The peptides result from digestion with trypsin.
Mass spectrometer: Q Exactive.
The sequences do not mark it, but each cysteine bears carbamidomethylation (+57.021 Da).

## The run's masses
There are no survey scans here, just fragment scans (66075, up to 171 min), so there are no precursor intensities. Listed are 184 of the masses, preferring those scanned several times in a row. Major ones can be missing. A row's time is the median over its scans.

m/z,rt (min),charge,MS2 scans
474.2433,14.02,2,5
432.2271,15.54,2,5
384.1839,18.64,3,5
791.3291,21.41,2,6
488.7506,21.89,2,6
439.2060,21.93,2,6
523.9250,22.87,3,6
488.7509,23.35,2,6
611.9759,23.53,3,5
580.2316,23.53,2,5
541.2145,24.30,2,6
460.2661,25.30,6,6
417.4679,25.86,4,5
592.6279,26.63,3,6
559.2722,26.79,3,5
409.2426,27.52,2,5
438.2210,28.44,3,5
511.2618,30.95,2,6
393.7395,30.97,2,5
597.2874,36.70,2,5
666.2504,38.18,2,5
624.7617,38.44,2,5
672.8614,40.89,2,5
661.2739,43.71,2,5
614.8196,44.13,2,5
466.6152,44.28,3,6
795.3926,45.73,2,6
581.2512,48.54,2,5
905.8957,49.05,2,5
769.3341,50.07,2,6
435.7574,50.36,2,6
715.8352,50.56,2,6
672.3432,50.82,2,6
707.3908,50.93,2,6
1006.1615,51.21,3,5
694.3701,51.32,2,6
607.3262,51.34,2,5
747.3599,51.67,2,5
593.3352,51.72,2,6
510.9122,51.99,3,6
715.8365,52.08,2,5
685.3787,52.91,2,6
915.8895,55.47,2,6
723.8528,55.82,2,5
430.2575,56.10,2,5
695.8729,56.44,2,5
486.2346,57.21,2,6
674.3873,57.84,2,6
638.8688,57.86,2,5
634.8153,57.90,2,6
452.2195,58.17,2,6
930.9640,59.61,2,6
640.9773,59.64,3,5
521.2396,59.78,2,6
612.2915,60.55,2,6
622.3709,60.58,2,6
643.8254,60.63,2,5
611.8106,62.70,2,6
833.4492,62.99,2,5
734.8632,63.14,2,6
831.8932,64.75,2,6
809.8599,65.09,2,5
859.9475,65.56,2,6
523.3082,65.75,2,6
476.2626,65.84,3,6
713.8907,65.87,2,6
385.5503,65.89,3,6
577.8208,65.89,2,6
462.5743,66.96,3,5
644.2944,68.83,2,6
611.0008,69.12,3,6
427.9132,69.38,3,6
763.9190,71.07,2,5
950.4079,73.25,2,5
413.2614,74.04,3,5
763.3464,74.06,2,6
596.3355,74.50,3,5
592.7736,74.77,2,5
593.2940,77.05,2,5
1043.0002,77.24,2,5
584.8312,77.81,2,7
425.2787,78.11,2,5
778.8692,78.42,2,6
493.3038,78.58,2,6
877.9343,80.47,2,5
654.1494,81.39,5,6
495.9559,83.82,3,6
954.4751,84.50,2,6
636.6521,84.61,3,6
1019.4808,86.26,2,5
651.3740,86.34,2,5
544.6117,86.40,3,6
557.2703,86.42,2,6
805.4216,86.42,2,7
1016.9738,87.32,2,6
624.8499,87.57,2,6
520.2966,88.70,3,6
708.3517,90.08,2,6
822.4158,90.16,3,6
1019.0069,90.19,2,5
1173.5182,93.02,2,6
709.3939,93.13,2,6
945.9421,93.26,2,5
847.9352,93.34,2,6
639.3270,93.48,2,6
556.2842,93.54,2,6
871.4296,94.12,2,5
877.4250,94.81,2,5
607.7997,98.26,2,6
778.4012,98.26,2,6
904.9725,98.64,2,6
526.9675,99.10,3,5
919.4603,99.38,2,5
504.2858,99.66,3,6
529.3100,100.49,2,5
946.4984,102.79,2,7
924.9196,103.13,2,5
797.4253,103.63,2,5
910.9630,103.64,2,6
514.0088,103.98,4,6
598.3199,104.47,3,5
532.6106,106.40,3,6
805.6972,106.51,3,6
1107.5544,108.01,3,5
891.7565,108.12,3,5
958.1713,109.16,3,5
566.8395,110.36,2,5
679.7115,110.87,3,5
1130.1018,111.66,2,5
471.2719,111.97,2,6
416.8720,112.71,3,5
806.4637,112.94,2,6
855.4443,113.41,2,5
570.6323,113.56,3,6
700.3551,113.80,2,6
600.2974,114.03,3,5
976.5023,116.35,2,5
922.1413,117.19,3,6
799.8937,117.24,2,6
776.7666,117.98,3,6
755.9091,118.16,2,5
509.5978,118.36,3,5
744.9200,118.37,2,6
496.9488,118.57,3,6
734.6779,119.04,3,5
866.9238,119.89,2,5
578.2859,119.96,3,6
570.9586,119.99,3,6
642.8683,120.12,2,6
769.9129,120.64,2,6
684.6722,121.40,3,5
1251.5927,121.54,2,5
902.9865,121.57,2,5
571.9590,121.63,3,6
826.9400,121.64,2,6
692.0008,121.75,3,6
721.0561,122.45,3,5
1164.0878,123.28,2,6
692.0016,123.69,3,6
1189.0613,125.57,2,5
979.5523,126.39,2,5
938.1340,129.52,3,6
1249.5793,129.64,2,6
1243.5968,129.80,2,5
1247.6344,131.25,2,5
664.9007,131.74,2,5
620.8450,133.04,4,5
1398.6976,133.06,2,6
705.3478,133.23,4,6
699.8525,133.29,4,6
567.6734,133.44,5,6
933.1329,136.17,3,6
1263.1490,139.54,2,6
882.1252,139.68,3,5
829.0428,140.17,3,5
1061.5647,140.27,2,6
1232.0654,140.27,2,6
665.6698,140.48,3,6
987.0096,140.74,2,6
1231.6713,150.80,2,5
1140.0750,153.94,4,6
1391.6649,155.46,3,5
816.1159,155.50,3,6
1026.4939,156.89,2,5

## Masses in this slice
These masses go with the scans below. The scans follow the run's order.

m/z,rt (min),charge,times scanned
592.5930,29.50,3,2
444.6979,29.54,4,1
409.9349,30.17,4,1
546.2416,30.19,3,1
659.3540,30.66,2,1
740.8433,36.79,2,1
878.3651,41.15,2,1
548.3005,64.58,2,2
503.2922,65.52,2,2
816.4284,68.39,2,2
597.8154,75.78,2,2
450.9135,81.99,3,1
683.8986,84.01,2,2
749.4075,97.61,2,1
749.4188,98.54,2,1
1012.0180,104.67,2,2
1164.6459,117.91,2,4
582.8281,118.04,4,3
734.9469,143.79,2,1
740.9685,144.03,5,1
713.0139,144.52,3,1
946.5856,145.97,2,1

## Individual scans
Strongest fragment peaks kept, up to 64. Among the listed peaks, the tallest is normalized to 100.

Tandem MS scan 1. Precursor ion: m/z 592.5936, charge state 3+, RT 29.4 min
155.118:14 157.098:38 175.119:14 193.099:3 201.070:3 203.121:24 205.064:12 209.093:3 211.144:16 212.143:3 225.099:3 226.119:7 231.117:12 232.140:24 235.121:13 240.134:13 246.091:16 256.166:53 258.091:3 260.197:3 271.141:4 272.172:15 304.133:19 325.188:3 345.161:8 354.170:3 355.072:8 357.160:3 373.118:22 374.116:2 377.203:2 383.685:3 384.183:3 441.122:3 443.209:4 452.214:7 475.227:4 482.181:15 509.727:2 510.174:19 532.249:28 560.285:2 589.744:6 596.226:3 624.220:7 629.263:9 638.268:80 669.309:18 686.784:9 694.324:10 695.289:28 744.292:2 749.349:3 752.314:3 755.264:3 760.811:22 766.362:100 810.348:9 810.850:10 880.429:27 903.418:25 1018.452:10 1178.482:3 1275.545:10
Proposed sequence: GVVMNPCDHPHGGGEGR, 0.99
Assignments: 157.098 b2, 175.119 y1, 203.121 VM-CO internal, 231.117 VM internal, 232.140 y2, 235.121 HP internal, 246.091 MN internal, 256.166 b3, 258.091 PC internal, 345.161 VMN internal, 373.118 PCD internal, 383.685 y8^2+, 443.209 y9-H2O^2+, 452.214 y9^2+, 475.227 y5, 509.727 y10^2+, 510.174 PCDH internal, 532.249 y6, 589.744 y11^2+, 629.263 y12-H2O^2+, 638.268 y12^2+, 669.309 y7, 686.784 y13-NH3^2+, 695.289 y13^2+, 744.292 PCDHPH internal, 760.811 y14^2+, 766.362 y8, 810.348 y15^2+, 810.850 y15^2+ isotope, 903.418 y9, 1018.452 y10, 1178.482 y11, 1275.545 y12

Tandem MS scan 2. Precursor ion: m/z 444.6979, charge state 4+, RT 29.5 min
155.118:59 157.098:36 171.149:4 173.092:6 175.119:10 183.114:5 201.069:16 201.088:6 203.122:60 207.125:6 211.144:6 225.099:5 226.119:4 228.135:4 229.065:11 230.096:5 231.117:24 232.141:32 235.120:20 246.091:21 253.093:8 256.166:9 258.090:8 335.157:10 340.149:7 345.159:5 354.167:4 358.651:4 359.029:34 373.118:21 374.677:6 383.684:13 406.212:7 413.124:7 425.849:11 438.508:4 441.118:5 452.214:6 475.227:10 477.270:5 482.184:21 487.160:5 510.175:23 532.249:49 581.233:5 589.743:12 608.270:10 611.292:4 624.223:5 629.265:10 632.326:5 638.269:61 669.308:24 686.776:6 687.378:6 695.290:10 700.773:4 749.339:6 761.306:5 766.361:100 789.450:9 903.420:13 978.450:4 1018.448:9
The same neutral mass as scan 1, at another charge and at about the same time. The peaks in common include scan 1's y8, y8^2+, y9, y9^2+, y10, y11^2+, y12^2+ and y13^2+.
Proposed sequence: GVVMNPCDHPHGGGEGR, 0.99
Assignments: 157.098 b2, 175.119 y1, 203.122 VM-CO internal, 207.125 HP-CO internal, 225.099 DH-CO internal, 230.096 PC-CO internal, 231.117 VM internal, 232.141 y2, 235.120 HP internal, 246.091 MN internal, 253.093 DH internal, 256.166 b3, 258.090 PC internal, 335.157 y7^2+, 345.159 VMN internal, 373.118 PCD internal, 374.677 y8-H2O^2+, 383.684 y8^2+, 413.124 CDH internal, 425.849 y12^3+, 452.214 y9^2+, 475.227 y5, 487.160 NPCD internal, 510.175 PCDH internal, 532.249 y6, 581.233 y11-NH3^2+, 589.743 y11^2+, 629.265 y12-H2O^2+, 638.269 y12^2+, 669.308 y7, 686.776 y13-NH3^2+, 695.290 y13^2+, 749.339 y8-NH3, 766.361 y8, 903.420 y9, 1018.448 y10

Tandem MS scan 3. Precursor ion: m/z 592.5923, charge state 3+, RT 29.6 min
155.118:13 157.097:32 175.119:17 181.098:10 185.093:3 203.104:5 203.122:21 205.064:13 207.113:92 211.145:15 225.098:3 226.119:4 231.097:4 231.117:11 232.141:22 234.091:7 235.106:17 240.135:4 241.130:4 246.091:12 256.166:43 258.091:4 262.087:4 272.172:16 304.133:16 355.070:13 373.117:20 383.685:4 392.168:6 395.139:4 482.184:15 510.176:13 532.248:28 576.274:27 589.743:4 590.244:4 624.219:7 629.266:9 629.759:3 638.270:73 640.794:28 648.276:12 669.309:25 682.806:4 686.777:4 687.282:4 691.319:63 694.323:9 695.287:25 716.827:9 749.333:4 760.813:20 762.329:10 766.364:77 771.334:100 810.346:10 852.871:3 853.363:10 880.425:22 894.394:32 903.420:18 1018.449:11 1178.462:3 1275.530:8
Same precursor as scan 1 and at about the same time. Shared peaks include that scan's y9, y10, y11^2+, y12, y12^2+, y13^2+, y14^2+ and y15^2+.
Proposed sequence: GVVMNPCDHPHGGGEGR, 0.90
Assignments: 157.097 b2, 175.119 y1, 181.098 y3^2+, 232.141 y2, 256.166 b3, 373.117 PCD internal, 383.685 y8^2+, 510.176 PCDH internal, 532.248 y6, 589.743 y11^2+, 590.244 y11^2+ isotope, 629.266 y12-H2O^2+, 629.759 y12-NH3^2+, 638.270 y12^2+, 669.309 y7, 686.777 y13-NH3^2+, 687.282 y13-NH3^2+ isotope, 695.287 y13^2+, 749.333 y8-NH3, 760.813 y14^2+, 766.364 y8, 810.346 y15^2+, 903.420 y9, 1018.449 y10, 1275.530 y12

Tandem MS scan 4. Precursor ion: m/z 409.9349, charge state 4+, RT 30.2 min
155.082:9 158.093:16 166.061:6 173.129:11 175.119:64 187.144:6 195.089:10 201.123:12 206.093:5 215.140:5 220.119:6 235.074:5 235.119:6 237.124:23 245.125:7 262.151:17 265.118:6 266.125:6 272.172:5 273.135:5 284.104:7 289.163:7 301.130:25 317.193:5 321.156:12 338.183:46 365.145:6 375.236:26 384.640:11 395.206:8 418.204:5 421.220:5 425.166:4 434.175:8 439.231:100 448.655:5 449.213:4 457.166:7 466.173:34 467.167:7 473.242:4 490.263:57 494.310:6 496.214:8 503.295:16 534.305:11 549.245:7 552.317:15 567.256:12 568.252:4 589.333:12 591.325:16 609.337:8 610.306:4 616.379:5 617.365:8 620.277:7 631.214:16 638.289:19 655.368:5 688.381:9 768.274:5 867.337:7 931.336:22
Proposed sequence: YHGHSM[Oxidation]SDPGLTYR, 0.98
Assignments: 155.082 PG internal, 158.093 y1-NH3, 175.119 y1, 187.144 LT-CO internal, 195.089 HG internal, 215.140 LT internal, 220.119 y3^2+, 235.074 SM[Oxidation] internal, 237.124 TY-CO internal, 265.118 TY internal, 273.135 a2, 301.130 b2, 321.156 y2-NH3, 338.183 y2, 365.145 b6^2+, 421.220 y3-H2O, 439.231 y3, 457.166 b8-H2O^2+, 466.173 b8^2+, 534.305 y4-H2O, 552.317 y4, 591.325 y5-H2O, 609.337 y5, 688.381 y6-H2O, 867.337 b8-CH4SO, 931.336 b8

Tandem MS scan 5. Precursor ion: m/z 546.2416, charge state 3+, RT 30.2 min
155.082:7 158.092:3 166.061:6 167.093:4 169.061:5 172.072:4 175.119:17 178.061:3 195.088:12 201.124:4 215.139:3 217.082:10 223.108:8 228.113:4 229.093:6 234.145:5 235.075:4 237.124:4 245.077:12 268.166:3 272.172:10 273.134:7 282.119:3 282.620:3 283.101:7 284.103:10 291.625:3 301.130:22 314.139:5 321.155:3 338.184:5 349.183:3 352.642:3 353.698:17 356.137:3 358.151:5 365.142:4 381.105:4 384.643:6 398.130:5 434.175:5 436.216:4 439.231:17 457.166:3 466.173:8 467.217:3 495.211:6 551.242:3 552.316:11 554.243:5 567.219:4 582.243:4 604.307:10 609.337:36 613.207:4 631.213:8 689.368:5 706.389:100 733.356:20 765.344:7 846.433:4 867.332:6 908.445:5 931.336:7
The same neutral mass as scan 4, in a different charge state and at about the same time. The peaks in common include scan 4's b6^2+, b8, b8^2+, y1, y2, y3, y4 and y5.
Proposed sequence: YHGHSM[Oxidation]SDPGLTYR, 0.90
Assignments: 155.082 PG internal, 158.092 y1-NH3, 167.093 HG-CO internal, 175.119 y1, 195.088 HG internal, 215.139 LT internal, 235.075 SM[Oxidation] internal, 268.166 PGL internal, 273.134 a2, 282.119 GHS internal, 282.620 b5-H2O^2+, 291.625 b5^2+, 301.130 b2, 321.155 y2-NH3, 338.184 y2, 353.698 y6^2+, 356.137 b6-H2O^2+, 358.151 b3, 365.142 b6^2+, 439.231 y3, 457.166 b8-H2O^2+, 466.173 b8^2+, 467.217 a4, 495.211 b4, 552.316 y4, 582.243 b5, 609.337 y5, 689.368 y6-NH3, 706.389 y6, 908.445 y8, 931.336 b8

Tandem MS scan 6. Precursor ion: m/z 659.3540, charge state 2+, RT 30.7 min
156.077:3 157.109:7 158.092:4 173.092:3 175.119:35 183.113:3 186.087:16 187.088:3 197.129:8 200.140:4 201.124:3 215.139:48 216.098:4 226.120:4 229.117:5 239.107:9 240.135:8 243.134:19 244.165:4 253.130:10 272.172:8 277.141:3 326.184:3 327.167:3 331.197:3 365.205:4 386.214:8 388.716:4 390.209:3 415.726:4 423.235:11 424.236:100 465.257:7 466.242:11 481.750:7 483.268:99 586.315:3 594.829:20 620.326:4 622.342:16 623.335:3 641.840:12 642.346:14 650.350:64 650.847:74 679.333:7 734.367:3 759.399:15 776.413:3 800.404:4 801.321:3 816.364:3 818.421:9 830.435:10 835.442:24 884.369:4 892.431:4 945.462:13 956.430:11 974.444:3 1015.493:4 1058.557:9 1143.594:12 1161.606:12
Proposed sequence: EILDAHRPPGGR, 0.99
Assignments: 157.109 y1-H2O, 158.092 y1-NH3, 175.119 y1, 201.124 LD-CO internal, 215.139 a2, 229.117 LD internal, 243.134 b2, 365.205 AHR internal, 386.214 y4, 388.716 y7^2+, 415.726 y8-NH3^2+, 424.236 y8^2+, 466.242 y5-NH3, 481.750 y9^2+, 483.268 y5, 586.315 y11-NH3^2+, 594.829 y11^2+, 622.342 y6-NH3, 650.350 prec-H2O^2+, 650.847 prec-NH3^2+, 759.399 y7-NH3, 818.421 b7-NH3, 830.435 y8-NH3, 835.442 b7, 945.462 y9-NH3, 1058.557 y10-NH3, 1143.594 b11

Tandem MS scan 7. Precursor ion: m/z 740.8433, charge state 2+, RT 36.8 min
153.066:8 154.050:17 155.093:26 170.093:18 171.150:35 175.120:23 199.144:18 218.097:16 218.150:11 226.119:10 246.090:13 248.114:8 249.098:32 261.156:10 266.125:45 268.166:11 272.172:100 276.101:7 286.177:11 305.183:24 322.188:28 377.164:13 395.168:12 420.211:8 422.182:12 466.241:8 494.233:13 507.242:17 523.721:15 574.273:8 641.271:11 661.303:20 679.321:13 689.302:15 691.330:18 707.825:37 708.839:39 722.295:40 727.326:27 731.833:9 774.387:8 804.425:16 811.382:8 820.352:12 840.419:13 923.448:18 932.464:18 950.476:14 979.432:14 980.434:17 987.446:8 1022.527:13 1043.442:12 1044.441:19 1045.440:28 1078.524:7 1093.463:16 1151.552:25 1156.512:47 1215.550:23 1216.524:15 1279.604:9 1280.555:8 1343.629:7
Proposed sequence: HQEVM[Oxidation]LGYSDSAK, 0.99
Assignments: 218.150 y2, 248.114 b2-H2O, 249.098 b2-NH3, 266.125 b2, 305.183 y3, 395.168 b3, 420.211 y4, 466.241 a4, 494.233 b4, 507.242 y5, 641.271 b5, 708.839 prec-CH4SO^2+, 727.326 y7, 731.833 prec-H2O^2+, 811.382 b7, 840.419 y8, 923.448 y9-CH4SO, 987.446 y9, 1044.441 b9-NH3, 1151.552 y11-CH4SO, 1215.550 y11, 1343.629 y12

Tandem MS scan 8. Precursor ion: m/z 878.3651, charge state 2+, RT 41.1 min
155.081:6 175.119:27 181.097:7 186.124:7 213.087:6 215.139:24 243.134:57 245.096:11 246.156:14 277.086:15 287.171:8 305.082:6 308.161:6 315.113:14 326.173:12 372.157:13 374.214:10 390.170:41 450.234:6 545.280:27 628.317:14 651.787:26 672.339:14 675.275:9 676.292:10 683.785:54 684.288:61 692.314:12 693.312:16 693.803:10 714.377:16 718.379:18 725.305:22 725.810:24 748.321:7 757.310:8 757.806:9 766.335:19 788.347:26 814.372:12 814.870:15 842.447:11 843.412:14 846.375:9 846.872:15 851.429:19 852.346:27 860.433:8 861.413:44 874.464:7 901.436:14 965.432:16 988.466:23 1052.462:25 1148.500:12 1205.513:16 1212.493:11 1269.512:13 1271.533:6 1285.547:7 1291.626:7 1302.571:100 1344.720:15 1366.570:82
Proposed sequence: IEM[Oxidation]PGCSLCM[Oxidation]GNQAR, 0.99
Assignments: 175.119 y1, 215.139 a2, 243.134 b2, 246.156 y2, 315.113 PGC internal, 326.173 b3-CH4SO, 372.157 b3-H2O, 374.214 y3, 390.170 b3, 545.280 y5, 628.317 y6-CH4SO, 651.787 y12-CH4SO^2+, 683.785 y12^2+, 684.288 y12^2+ isotope, 692.314 y6, 725.305 y13-CH4SO^2+, 725.810 y13-CH4SO^2+ isotope, 757.310 y13^2+, 757.806 y13^2+ isotope, 788.347 y7-CH4SO, 846.375 prec-CH4SO^2+, 846.872 prec-CH4SO^2+ isotope, 852.346 y7, 901.436 y8-CH4SO, 965.432 y8, 988.466 y9-CH4SO, 1052.462 y9, 1148.500 y10-CH4SO, 1205.513 y11-CH4SO, 1212.493 y10, 1269.512 y11, 1302.571 y12-CH4SO, 1366.570 y12

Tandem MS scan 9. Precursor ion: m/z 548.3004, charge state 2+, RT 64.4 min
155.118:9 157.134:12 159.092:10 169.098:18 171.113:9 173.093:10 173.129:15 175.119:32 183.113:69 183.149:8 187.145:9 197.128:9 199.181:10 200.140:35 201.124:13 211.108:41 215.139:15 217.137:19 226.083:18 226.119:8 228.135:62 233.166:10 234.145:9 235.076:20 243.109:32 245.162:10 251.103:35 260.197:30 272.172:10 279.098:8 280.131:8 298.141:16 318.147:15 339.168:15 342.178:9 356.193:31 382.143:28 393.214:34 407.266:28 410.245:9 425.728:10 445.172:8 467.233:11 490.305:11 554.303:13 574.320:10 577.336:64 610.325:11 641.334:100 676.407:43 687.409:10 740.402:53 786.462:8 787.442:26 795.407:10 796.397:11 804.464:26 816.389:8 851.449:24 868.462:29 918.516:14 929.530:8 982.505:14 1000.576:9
Proposed sequence: LNQVSM[Oxidation]FIK, 0.99
Assignments: 200.140 a2, 211.108 b2-NH3, 228.135 b2, 260.197 y2, 339.168 b3-NH3, 342.178 NQV internal, 356.193 b3, 382.143 SM[Oxidation]F internal, 407.266 y3, 425.728 y7-H2O^2+, 490.305 y4-CH4SO, 554.303 y4, 577.336 y5-CH4SO, 641.334 y5, 676.407 y6-CH4SO, 740.402 y6, 804.464 y7-CH4SO, 868.462 y7, 982.505 y8

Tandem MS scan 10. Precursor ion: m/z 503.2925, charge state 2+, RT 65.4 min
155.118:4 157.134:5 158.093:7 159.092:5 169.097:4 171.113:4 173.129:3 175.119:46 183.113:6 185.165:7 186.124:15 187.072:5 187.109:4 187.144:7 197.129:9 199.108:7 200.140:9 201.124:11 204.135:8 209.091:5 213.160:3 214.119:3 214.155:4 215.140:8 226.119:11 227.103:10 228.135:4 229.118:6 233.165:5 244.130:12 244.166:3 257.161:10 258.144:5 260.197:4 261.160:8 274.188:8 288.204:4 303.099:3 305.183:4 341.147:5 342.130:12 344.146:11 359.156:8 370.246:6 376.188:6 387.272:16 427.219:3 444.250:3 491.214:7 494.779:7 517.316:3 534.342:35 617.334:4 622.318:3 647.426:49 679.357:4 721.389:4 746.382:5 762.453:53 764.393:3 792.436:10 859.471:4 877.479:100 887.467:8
Proposed sequence: KDDLFLVR, 0.99
Assignments: 158.093 y1-NH3, 175.119 y1, 185.165 LV-CO internal, 201.124 DL-CO internal, 213.160 LV internal, 226.119 b2-H2O, 227.103 b2-NH3, 229.118 DL internal, 233.165 LF-CO internal, 244.130 b2, 257.161 y2-NH3, 261.160 LF internal, 274.188 y2, 341.147 b3-H2O, 342.130 b3-NH3, 344.146 DDL internal, 359.156 b3, 370.246 y3-NH3, 376.188 DLF internal, 387.272 y3, 491.214 DDLF internal, 494.779 prec-NH3^2+, 517.316 y4-NH3, 534.342 y4, 647.426 y5, 762.453 y6, 859.471 y7-H2O, 877.479 y7

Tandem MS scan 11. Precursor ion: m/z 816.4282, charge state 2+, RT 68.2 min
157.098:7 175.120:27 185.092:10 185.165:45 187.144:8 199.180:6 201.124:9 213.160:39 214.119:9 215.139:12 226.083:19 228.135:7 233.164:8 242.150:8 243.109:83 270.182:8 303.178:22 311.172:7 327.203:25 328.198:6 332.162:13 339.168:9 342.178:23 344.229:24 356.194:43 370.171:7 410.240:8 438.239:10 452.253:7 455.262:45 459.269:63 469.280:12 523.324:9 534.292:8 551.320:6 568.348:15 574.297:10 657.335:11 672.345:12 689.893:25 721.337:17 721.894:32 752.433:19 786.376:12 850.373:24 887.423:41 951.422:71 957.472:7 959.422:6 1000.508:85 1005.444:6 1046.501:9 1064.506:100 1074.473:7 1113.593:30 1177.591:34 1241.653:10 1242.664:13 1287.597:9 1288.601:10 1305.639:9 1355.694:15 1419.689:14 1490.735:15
Proposed sequence: IVNQILTEM[Oxidation]DGVGAR, 0.99
Assignments: 157.098 GV internal, 175.120 y1, 185.165 a2, 187.144 LT-CO internal, 213.160 b2, 214.119 VN internal, 215.139 LT internal, 228.135 VGA internal, 242.150 QI internal, 243.109 NQ internal, 303.178 y3, 327.203 b3, 342.178 VNQ internal, 356.194 NQI internal, 438.239 b4-NH3, 455.262 b4, 459.269 y5, 469.280 NQIL internal, 551.320 b5-NH3, 568.348 b5, 574.297 y6, 657.335 y7-CH4SO, 721.337 y7, 786.376 y8-CH4SO, 850.373 y8, 887.423 y9-CH4SO, 951.422 y9, 1000.508 y10-CH4SO, 1046.501 y10-H2O, 1064.506 y10, 1113.593 y11-CH4SO, 1177.591 y11, 1241.653 y12-CH4SO, 1242.664 y12-CH4SO isotope, 1305.639 y12, 1355.694 y13-CH4SO, 1419.689 y13

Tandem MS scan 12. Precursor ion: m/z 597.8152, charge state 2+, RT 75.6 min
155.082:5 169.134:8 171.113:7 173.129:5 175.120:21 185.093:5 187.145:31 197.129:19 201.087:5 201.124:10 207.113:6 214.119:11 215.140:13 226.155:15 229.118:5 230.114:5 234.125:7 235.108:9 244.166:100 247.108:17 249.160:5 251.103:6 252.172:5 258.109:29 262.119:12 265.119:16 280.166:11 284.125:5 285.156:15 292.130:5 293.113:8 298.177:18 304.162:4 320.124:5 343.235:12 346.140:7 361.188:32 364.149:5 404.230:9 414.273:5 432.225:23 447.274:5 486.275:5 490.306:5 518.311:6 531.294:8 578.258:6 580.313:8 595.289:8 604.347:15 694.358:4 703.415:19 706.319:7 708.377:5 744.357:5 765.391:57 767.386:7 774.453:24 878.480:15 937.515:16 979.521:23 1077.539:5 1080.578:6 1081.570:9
Proposed sequence: GAEYAVNFVPK, 0.99
Assignments: 226.155 y2-H2O, 230.114 a3, 244.166 y2, 258.109 b3, 285.156 AVN internal, 343.235 y3, 346.140 AEY-H2O internal, 361.188 VNF internal, 364.149 AEY internal, 432.225 AVNF internal, 490.306 y4, 604.347 y5, 703.415 y6, 774.453 y7, 937.515 y8

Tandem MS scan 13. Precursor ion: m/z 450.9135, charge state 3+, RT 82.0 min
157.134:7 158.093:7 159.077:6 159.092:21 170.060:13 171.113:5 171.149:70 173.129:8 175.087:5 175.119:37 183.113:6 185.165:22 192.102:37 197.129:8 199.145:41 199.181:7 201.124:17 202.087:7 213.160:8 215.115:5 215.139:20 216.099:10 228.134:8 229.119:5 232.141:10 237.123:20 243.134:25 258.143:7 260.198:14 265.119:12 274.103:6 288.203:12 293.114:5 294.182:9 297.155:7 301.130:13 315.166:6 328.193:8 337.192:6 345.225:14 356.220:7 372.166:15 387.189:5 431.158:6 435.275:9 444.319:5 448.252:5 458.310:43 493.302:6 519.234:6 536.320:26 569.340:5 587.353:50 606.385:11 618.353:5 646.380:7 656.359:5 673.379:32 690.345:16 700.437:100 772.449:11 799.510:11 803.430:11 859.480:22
Proposed sequence: YTGGLSVHTFLR, 0.99
Assignments: 158.093 y1-NH3, 175.119 y1, 216.099 TGG internal, 228.134 GGL internal, 237.123 a2, 265.119 b2, 288.203 y2, 315.166 GGLS internal, 337.192 y5^2+, 435.275 y3, 536.320 y4, 656.359 y5-NH3, 673.379 y5, 772.449 y6, 859.480 y7

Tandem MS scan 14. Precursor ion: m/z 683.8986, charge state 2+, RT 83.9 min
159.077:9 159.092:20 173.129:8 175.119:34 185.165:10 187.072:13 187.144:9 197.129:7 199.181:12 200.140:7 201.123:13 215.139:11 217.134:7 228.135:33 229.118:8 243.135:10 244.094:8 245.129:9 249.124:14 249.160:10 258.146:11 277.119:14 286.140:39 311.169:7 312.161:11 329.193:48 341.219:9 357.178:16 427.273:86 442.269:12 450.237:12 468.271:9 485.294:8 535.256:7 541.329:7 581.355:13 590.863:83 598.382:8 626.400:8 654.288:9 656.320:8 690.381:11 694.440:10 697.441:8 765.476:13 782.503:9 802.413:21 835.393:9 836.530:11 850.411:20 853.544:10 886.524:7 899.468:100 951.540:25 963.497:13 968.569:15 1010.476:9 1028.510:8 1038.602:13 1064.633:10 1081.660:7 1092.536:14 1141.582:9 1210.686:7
Proposed sequence: DILDQALLRPGR, 0.99
Assignments: 175.119 y1, 201.123 a2, 229.118 b2, 312.161 y3-NH3, 329.193 y3, 468.271 y4-NH3, 485.294 y4, 581.355 y5-NH3, 598.382 y5, 656.320 b6, 694.440 y6-NH3, 765.476 y7-NH3, 782.503 y7, 1038.602 b9

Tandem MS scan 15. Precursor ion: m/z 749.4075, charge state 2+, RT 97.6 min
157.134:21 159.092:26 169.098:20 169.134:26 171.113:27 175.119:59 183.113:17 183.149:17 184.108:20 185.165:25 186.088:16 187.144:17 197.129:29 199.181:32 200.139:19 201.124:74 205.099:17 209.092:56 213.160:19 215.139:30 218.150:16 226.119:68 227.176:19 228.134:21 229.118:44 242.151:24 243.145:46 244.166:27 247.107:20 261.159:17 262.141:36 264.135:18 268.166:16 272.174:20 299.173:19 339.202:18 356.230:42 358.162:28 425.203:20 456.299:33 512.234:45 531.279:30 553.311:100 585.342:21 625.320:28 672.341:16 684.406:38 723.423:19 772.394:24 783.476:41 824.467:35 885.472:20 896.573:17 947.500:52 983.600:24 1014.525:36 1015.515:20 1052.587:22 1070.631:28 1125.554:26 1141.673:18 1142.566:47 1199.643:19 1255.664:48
Proposed sequence: LGQFDITGIPP[Oxidation]APR, 0.35 or LGQFDITGIP[Oxidation]PAPR, 0.35
Assignments (first sequence): 171.113 b2, 175.119 y1, 272.174 y2, 299.173 b3, 553.311 y5, 723.423 y7, 824.467 y8, 1052.587 y10, 1199.643 y11

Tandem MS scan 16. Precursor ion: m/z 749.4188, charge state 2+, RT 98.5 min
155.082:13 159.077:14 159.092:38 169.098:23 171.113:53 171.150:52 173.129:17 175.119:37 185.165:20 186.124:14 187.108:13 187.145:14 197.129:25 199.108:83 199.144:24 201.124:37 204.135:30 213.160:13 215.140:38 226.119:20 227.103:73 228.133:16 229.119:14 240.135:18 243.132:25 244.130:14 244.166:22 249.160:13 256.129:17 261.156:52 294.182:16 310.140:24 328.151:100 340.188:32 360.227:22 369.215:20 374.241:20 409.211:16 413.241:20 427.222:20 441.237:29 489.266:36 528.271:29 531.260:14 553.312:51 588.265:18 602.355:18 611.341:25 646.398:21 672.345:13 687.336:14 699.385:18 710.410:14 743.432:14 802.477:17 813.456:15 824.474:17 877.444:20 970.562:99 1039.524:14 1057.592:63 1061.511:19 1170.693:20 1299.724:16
Proposed sequence: not identified

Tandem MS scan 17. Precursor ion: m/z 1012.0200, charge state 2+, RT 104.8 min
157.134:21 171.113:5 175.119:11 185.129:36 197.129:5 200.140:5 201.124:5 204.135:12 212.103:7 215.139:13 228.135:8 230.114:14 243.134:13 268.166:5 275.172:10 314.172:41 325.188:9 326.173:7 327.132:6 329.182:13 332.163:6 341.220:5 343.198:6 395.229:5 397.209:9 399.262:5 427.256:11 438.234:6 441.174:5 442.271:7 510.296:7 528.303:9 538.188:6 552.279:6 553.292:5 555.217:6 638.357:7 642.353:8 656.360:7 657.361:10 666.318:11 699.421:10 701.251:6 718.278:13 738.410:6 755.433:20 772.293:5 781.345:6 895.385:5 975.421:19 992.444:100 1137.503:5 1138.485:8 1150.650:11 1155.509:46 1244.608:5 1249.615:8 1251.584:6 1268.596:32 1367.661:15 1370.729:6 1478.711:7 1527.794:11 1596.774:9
Proposed sequence: ALEITQVLYPNDNNYAGK, 0.99
Assignments: 157.134 a2, 185.129 b2, 197.129 IT-H2O internal, 200.140 QV-CO internal, 204.135 y2, 212.103 PN internal, 215.139 IT internal, 228.135 QV internal, 230.114 TQ internal, 243.134 LE internal, 275.172 y3, 314.172 b3, 325.188 ITQ-H2O internal, 327.132 PND internal, 329.182 TQV internal, 341.220 QVL internal, 343.198 ITQ internal, 399.262 a4, 427.256 b4, 438.234 y4, 441.174 PNDN internal, 510.296 b5-H2O, 528.303 b5, 552.279 y5, 555.217 PNDNN internal, 638.357 b6-H2O, 656.360 b6, 666.318 y6, 718.278 PNDNNY internal, 738.410 b7-NH3, 755.433 b7, 781.345 y7, 895.385 y8, 975.421 y9-NH3, 992.444 y9, 1137.503 y10-H2O, 1138.485 y10-NH3, 1155.509 y10, 1268.596 y11, 1367.661 y12, 1596.774 y14

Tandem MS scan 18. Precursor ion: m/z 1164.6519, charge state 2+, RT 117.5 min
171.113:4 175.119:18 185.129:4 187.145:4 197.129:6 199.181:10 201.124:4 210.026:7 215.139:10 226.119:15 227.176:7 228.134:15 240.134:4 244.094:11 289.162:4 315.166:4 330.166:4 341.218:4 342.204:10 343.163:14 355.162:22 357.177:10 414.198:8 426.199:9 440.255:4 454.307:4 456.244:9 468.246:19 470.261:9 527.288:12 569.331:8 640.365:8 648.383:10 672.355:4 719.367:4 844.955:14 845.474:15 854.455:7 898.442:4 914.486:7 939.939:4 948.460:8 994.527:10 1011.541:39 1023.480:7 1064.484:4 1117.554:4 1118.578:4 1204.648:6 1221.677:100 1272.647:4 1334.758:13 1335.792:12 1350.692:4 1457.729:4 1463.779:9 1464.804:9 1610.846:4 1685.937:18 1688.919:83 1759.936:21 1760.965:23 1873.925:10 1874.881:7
Proposed sequence: LLDAGVAPQEIPLPHEFLVNR, 0.99
Assignments: 171.113 VA internal, 175.119 y1, 199.181 a2, 226.119 PQ internal, 227.176 b2, 228.134 AGV internal, 244.094 DAG internal, 289.162 y2, 342.204 b3, 343.163 DAGV internal, 355.162 PQE internal, 357.177 LDAG internal, 426.199 APQE internal, 468.246 PQEI internal, 470.261 b5, 569.331 b6, 640.365 b7, 648.383 y5, 844.955 y14^2+, 914.486 y7, 994.527 b10, 1011.541 y8, 1204.648 b12, 1221.677 y10, 1334.758 y11, 1688.919 y14, 1759.936 y15

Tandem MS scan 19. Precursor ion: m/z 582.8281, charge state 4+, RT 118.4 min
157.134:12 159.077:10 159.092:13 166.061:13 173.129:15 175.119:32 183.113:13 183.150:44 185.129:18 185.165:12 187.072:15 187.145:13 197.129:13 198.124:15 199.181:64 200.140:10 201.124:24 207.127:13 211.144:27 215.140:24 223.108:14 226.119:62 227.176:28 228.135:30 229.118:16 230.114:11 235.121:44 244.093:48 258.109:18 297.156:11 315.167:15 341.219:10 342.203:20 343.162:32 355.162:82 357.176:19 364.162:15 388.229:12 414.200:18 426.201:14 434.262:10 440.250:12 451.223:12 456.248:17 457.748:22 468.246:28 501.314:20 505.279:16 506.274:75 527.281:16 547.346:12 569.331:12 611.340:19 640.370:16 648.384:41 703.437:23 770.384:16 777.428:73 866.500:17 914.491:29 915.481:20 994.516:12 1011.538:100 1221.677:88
The same neutral mass as scan 18, in a different charge state. The peaks in common include that scan's b6, b7, b10, y1, y5, y7, y8 and y10.
Proposed sequence: LLDAGVAPQEIPLPHEFLVNR, 0.99
Assignments: 159.077 DA-CO internal, 175.119 y1, 183.150 IP-CO internal, 187.072 DA internal, 198.124 PQ-CO internal, 199.181 a2, 201.124 LD-CO internal, 211.144 IP internal, 226.119 PQ internal, 227.176 b2, 228.135 AGV internal, 229.118 LD internal, 230.114 QE-CO internal, 235.121 PH internal, 244.093 DAG internal, 258.109 QE internal, 297.156 APQ internal, 342.203 b3, 343.162 DAGV internal, 355.162 PQE internal, 357.176 LDAG internal, 364.162 PHE internal, 388.229 y3, 426.201 APQE internal, 457.748 y7^2+, 468.246 PQEI internal, 501.314 y4, 506.274 y8^2+, 569.331 b6, 611.340 y10^2+, 640.370 b7, 648.384 y5, 777.428 y6, 914.491 y7, 994.516 b10, 1011.538 y8, 1221.677 y10

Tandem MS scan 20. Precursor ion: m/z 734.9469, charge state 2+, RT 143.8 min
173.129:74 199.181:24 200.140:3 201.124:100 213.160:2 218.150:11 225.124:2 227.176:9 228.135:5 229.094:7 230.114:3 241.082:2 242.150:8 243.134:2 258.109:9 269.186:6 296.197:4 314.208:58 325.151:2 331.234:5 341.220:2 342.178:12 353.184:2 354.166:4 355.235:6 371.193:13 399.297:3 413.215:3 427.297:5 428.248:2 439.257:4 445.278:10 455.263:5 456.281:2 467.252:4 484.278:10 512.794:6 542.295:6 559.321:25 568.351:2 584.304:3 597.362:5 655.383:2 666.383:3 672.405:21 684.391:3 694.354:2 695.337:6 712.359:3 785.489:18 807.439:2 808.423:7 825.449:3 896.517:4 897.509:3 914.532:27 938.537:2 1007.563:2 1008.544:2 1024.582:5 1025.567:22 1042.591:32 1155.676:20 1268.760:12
Proposed sequence: unknown

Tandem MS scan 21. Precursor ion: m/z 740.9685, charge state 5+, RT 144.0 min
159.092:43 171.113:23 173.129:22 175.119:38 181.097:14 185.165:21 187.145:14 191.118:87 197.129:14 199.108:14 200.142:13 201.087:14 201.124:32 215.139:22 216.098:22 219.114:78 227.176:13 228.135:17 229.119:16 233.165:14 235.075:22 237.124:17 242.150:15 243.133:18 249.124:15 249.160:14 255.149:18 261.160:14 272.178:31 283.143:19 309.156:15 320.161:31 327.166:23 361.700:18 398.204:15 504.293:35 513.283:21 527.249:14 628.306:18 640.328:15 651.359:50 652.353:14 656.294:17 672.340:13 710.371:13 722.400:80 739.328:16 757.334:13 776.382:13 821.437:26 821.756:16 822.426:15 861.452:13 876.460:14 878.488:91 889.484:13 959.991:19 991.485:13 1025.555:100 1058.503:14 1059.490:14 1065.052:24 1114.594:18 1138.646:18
Proposed sequence: AFNPTQAEETYSMVTANRFWSQIFGVAFSNKR with an M+3 precursor, 0.60 or AFN[Deamidated]PTQAEETYSMVTANRFWSQIFGVAFSNKR with an M+2 precursor, 0.25 or AFNPTQ[Deamidated]AEETYSMVTANRFWSQIFGVAFSNKR with an M+2 precursor, 0.05
Assignments (first sequence): 159.092 Imm-W, 171.113 VA internal, 173.129 VT-CO internal, 175.119 y1, 181.097 PT-H2O internal, 191.118 a2, 199.108 PT internal, 201.087 AE internal, 201.124 VT internal, 216.098 SQ internal, 219.114 b2, 228.135 GVA internal, 233.165 IF-CO internal, 242.150 QI internal, 261.160 IF internal, 309.156 PTQ-H2O internal, 327.166 PTQ internal, 361.700 y6^2+, 398.204 PTQA internal, 504.293 y4, 513.283 y9^2+, 527.249 PTQAE internal, 651.359 y5, 656.294 PTQAEE internal, 710.371 y18^3+, 722.400 y6, 861.452 y8-NH3, 878.488 y8, 1025.555 y9, 1065.052 y18^2+, 1114.594 y19^2+, 1138.646 y10

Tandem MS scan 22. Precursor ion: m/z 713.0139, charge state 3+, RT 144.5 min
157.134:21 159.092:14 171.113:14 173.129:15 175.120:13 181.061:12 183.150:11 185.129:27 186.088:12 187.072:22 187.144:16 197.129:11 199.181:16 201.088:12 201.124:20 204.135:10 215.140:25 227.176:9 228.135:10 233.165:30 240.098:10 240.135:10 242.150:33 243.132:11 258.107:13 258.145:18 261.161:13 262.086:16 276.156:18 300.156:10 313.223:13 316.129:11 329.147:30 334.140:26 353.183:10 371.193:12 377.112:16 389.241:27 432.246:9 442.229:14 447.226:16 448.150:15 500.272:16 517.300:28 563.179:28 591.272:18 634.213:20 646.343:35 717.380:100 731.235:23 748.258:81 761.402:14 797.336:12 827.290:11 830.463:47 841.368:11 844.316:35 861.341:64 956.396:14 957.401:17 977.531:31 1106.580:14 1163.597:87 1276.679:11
Proposed sequence: NM[Oxidation]DADANLIGEFIAEQLEK, 0.99
Assignments: 157.134 IA-CO internal, 171.113 IG internal, 185.129 IA internal, 186.088 AN internal, 187.072 DA internal, 199.181 LI-CO internal, 201.088 AE internal, 215.140 LE-CO internal, 227.176 LI internal, 228.135 NL internal, 233.165 FI-CO internal, 240.098 EQ-H2O internal, 242.150 QL internal, 243.132 LE internal, 258.107 EQ internal, 258.145 y2-H2O, 261.161 FI internal, 262.086 b2, 276.156 y2, 300.156 IGE internal, 316.129 GEF-H2O internal, 329.147 AEQ internal, 334.140 GEF internal, 353.183 EQL-H2O internal, 371.193 EQL internal, 377.112 b3, 389.241 y3, 442.229 IAEQ internal, 447.226 IGEF internal, 448.150 b4, 500.272 y4-NH3, 517.300 y4, 563.179 b5, 634.213 b6, 646.343 y5, 717.380 y6, 731.235 b7-NH3, 748.258 b7, 830.463 y7, 844.316 b8-NH3, 861.341 b8, 957.401 b9-NH3, 977.531 y8, 1106.580 y9, 1163.597 y10, 1276.679 y11

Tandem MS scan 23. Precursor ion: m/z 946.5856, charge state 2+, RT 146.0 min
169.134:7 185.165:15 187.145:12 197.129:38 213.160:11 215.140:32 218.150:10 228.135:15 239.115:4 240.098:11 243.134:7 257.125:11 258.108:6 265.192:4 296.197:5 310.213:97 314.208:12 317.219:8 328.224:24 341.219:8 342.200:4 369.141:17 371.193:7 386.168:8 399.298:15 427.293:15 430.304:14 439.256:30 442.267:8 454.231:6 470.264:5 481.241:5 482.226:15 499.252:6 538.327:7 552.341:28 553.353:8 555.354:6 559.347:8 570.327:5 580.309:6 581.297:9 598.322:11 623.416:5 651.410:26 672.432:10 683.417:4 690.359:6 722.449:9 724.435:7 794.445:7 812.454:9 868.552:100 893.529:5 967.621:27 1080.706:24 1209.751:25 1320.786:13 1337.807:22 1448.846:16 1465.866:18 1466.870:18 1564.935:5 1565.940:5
Proposed sequence: ITLVQQELVPVLELVAK, 0.99
Assignments: 185.165 LV-CO internal, 187.145 a2, 197.129 b2-H2O, 213.160 LV internal, 215.140 b2, 218.150 y2, 228.135 VQ internal, 240.098 QE-H2O internal, 243.134 EL internal, 257.125 QQ internal, 258.108 QE internal, 296.197 VPV internal, 310.213 b3-H2O, 314.208 TLV internal, 317.219 y3, 328.224 b3, 341.219 LVQ internal, 342.200 ELV internal, 371.193 QEL internal, 386.168 QQE internal, 399.298 a4, 427.293 b4, 430.304 y4, 439.256 ELVP internal, 442.267 TLVQ internal, 470.264 QELV internal, 499.252 QQEL internal, 538.327 b5-NH3, 552.341 PVLEL internal, 555.354 b5, 559.347 y5, 651.410 PVLELV internal, 672.432 y6, 683.417 b6, 724.435 y13-H2O^2+, 794.445 b7-H2O, 812.454 b7, 868.552 y8, 967.621 y9, 1080.706 y10, 1209.751 y11, 1320.786 y12-NH3, 1337.807 y12, 1448.846 y13-NH3, 1465.866 y13, 1466.870 y13 isotope, 1564.935 y14, 1565.940 y14 isotope

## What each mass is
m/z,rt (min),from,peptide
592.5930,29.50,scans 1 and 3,GVVMNPCDHPHGGGEGR
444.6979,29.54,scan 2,GVVMNPCDHPHGGGEGR
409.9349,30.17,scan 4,YHGHSM[Oxidation]SDPGLTYR
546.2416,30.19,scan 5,YHGHSM[Oxidation]SDPGLTYR
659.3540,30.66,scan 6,EILDAHRPPGGR
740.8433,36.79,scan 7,HQEVM[Oxidation]LGYSDSAK
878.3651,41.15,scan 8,IEM[Oxidation]PGCSLCM[Oxidation]GNQAR
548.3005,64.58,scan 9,LNQVSM[Oxidation]FIK
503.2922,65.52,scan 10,KDDLFLVR
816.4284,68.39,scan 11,IVNQILTEM[Oxidation]DGVGAR
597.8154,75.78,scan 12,GAEYAVNFVPK
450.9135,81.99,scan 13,YTGGLSVHTFLR
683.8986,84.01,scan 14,DILDQALLRPGR
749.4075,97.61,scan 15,LGQFDITGIPP[Oxidation]APR (only a guess)
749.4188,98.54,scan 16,unlabelled
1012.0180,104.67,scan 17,ALEITQVLYPNDNNYAGK
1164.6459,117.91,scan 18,LLDAGVAPQEIPLPHEFLVNR
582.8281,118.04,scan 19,LLDAGVAPQEIPLPHEFLVNR
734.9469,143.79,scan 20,unlabelled
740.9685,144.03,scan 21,AFNPTQAEETYSMVTANRFWSQIFGVAFSNKR with an M+3 precursor (uncertain)
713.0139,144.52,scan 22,NM[Oxidation]DADANLIGEFIAEQLEK
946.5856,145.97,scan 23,ITLVQQELVPVLELVAK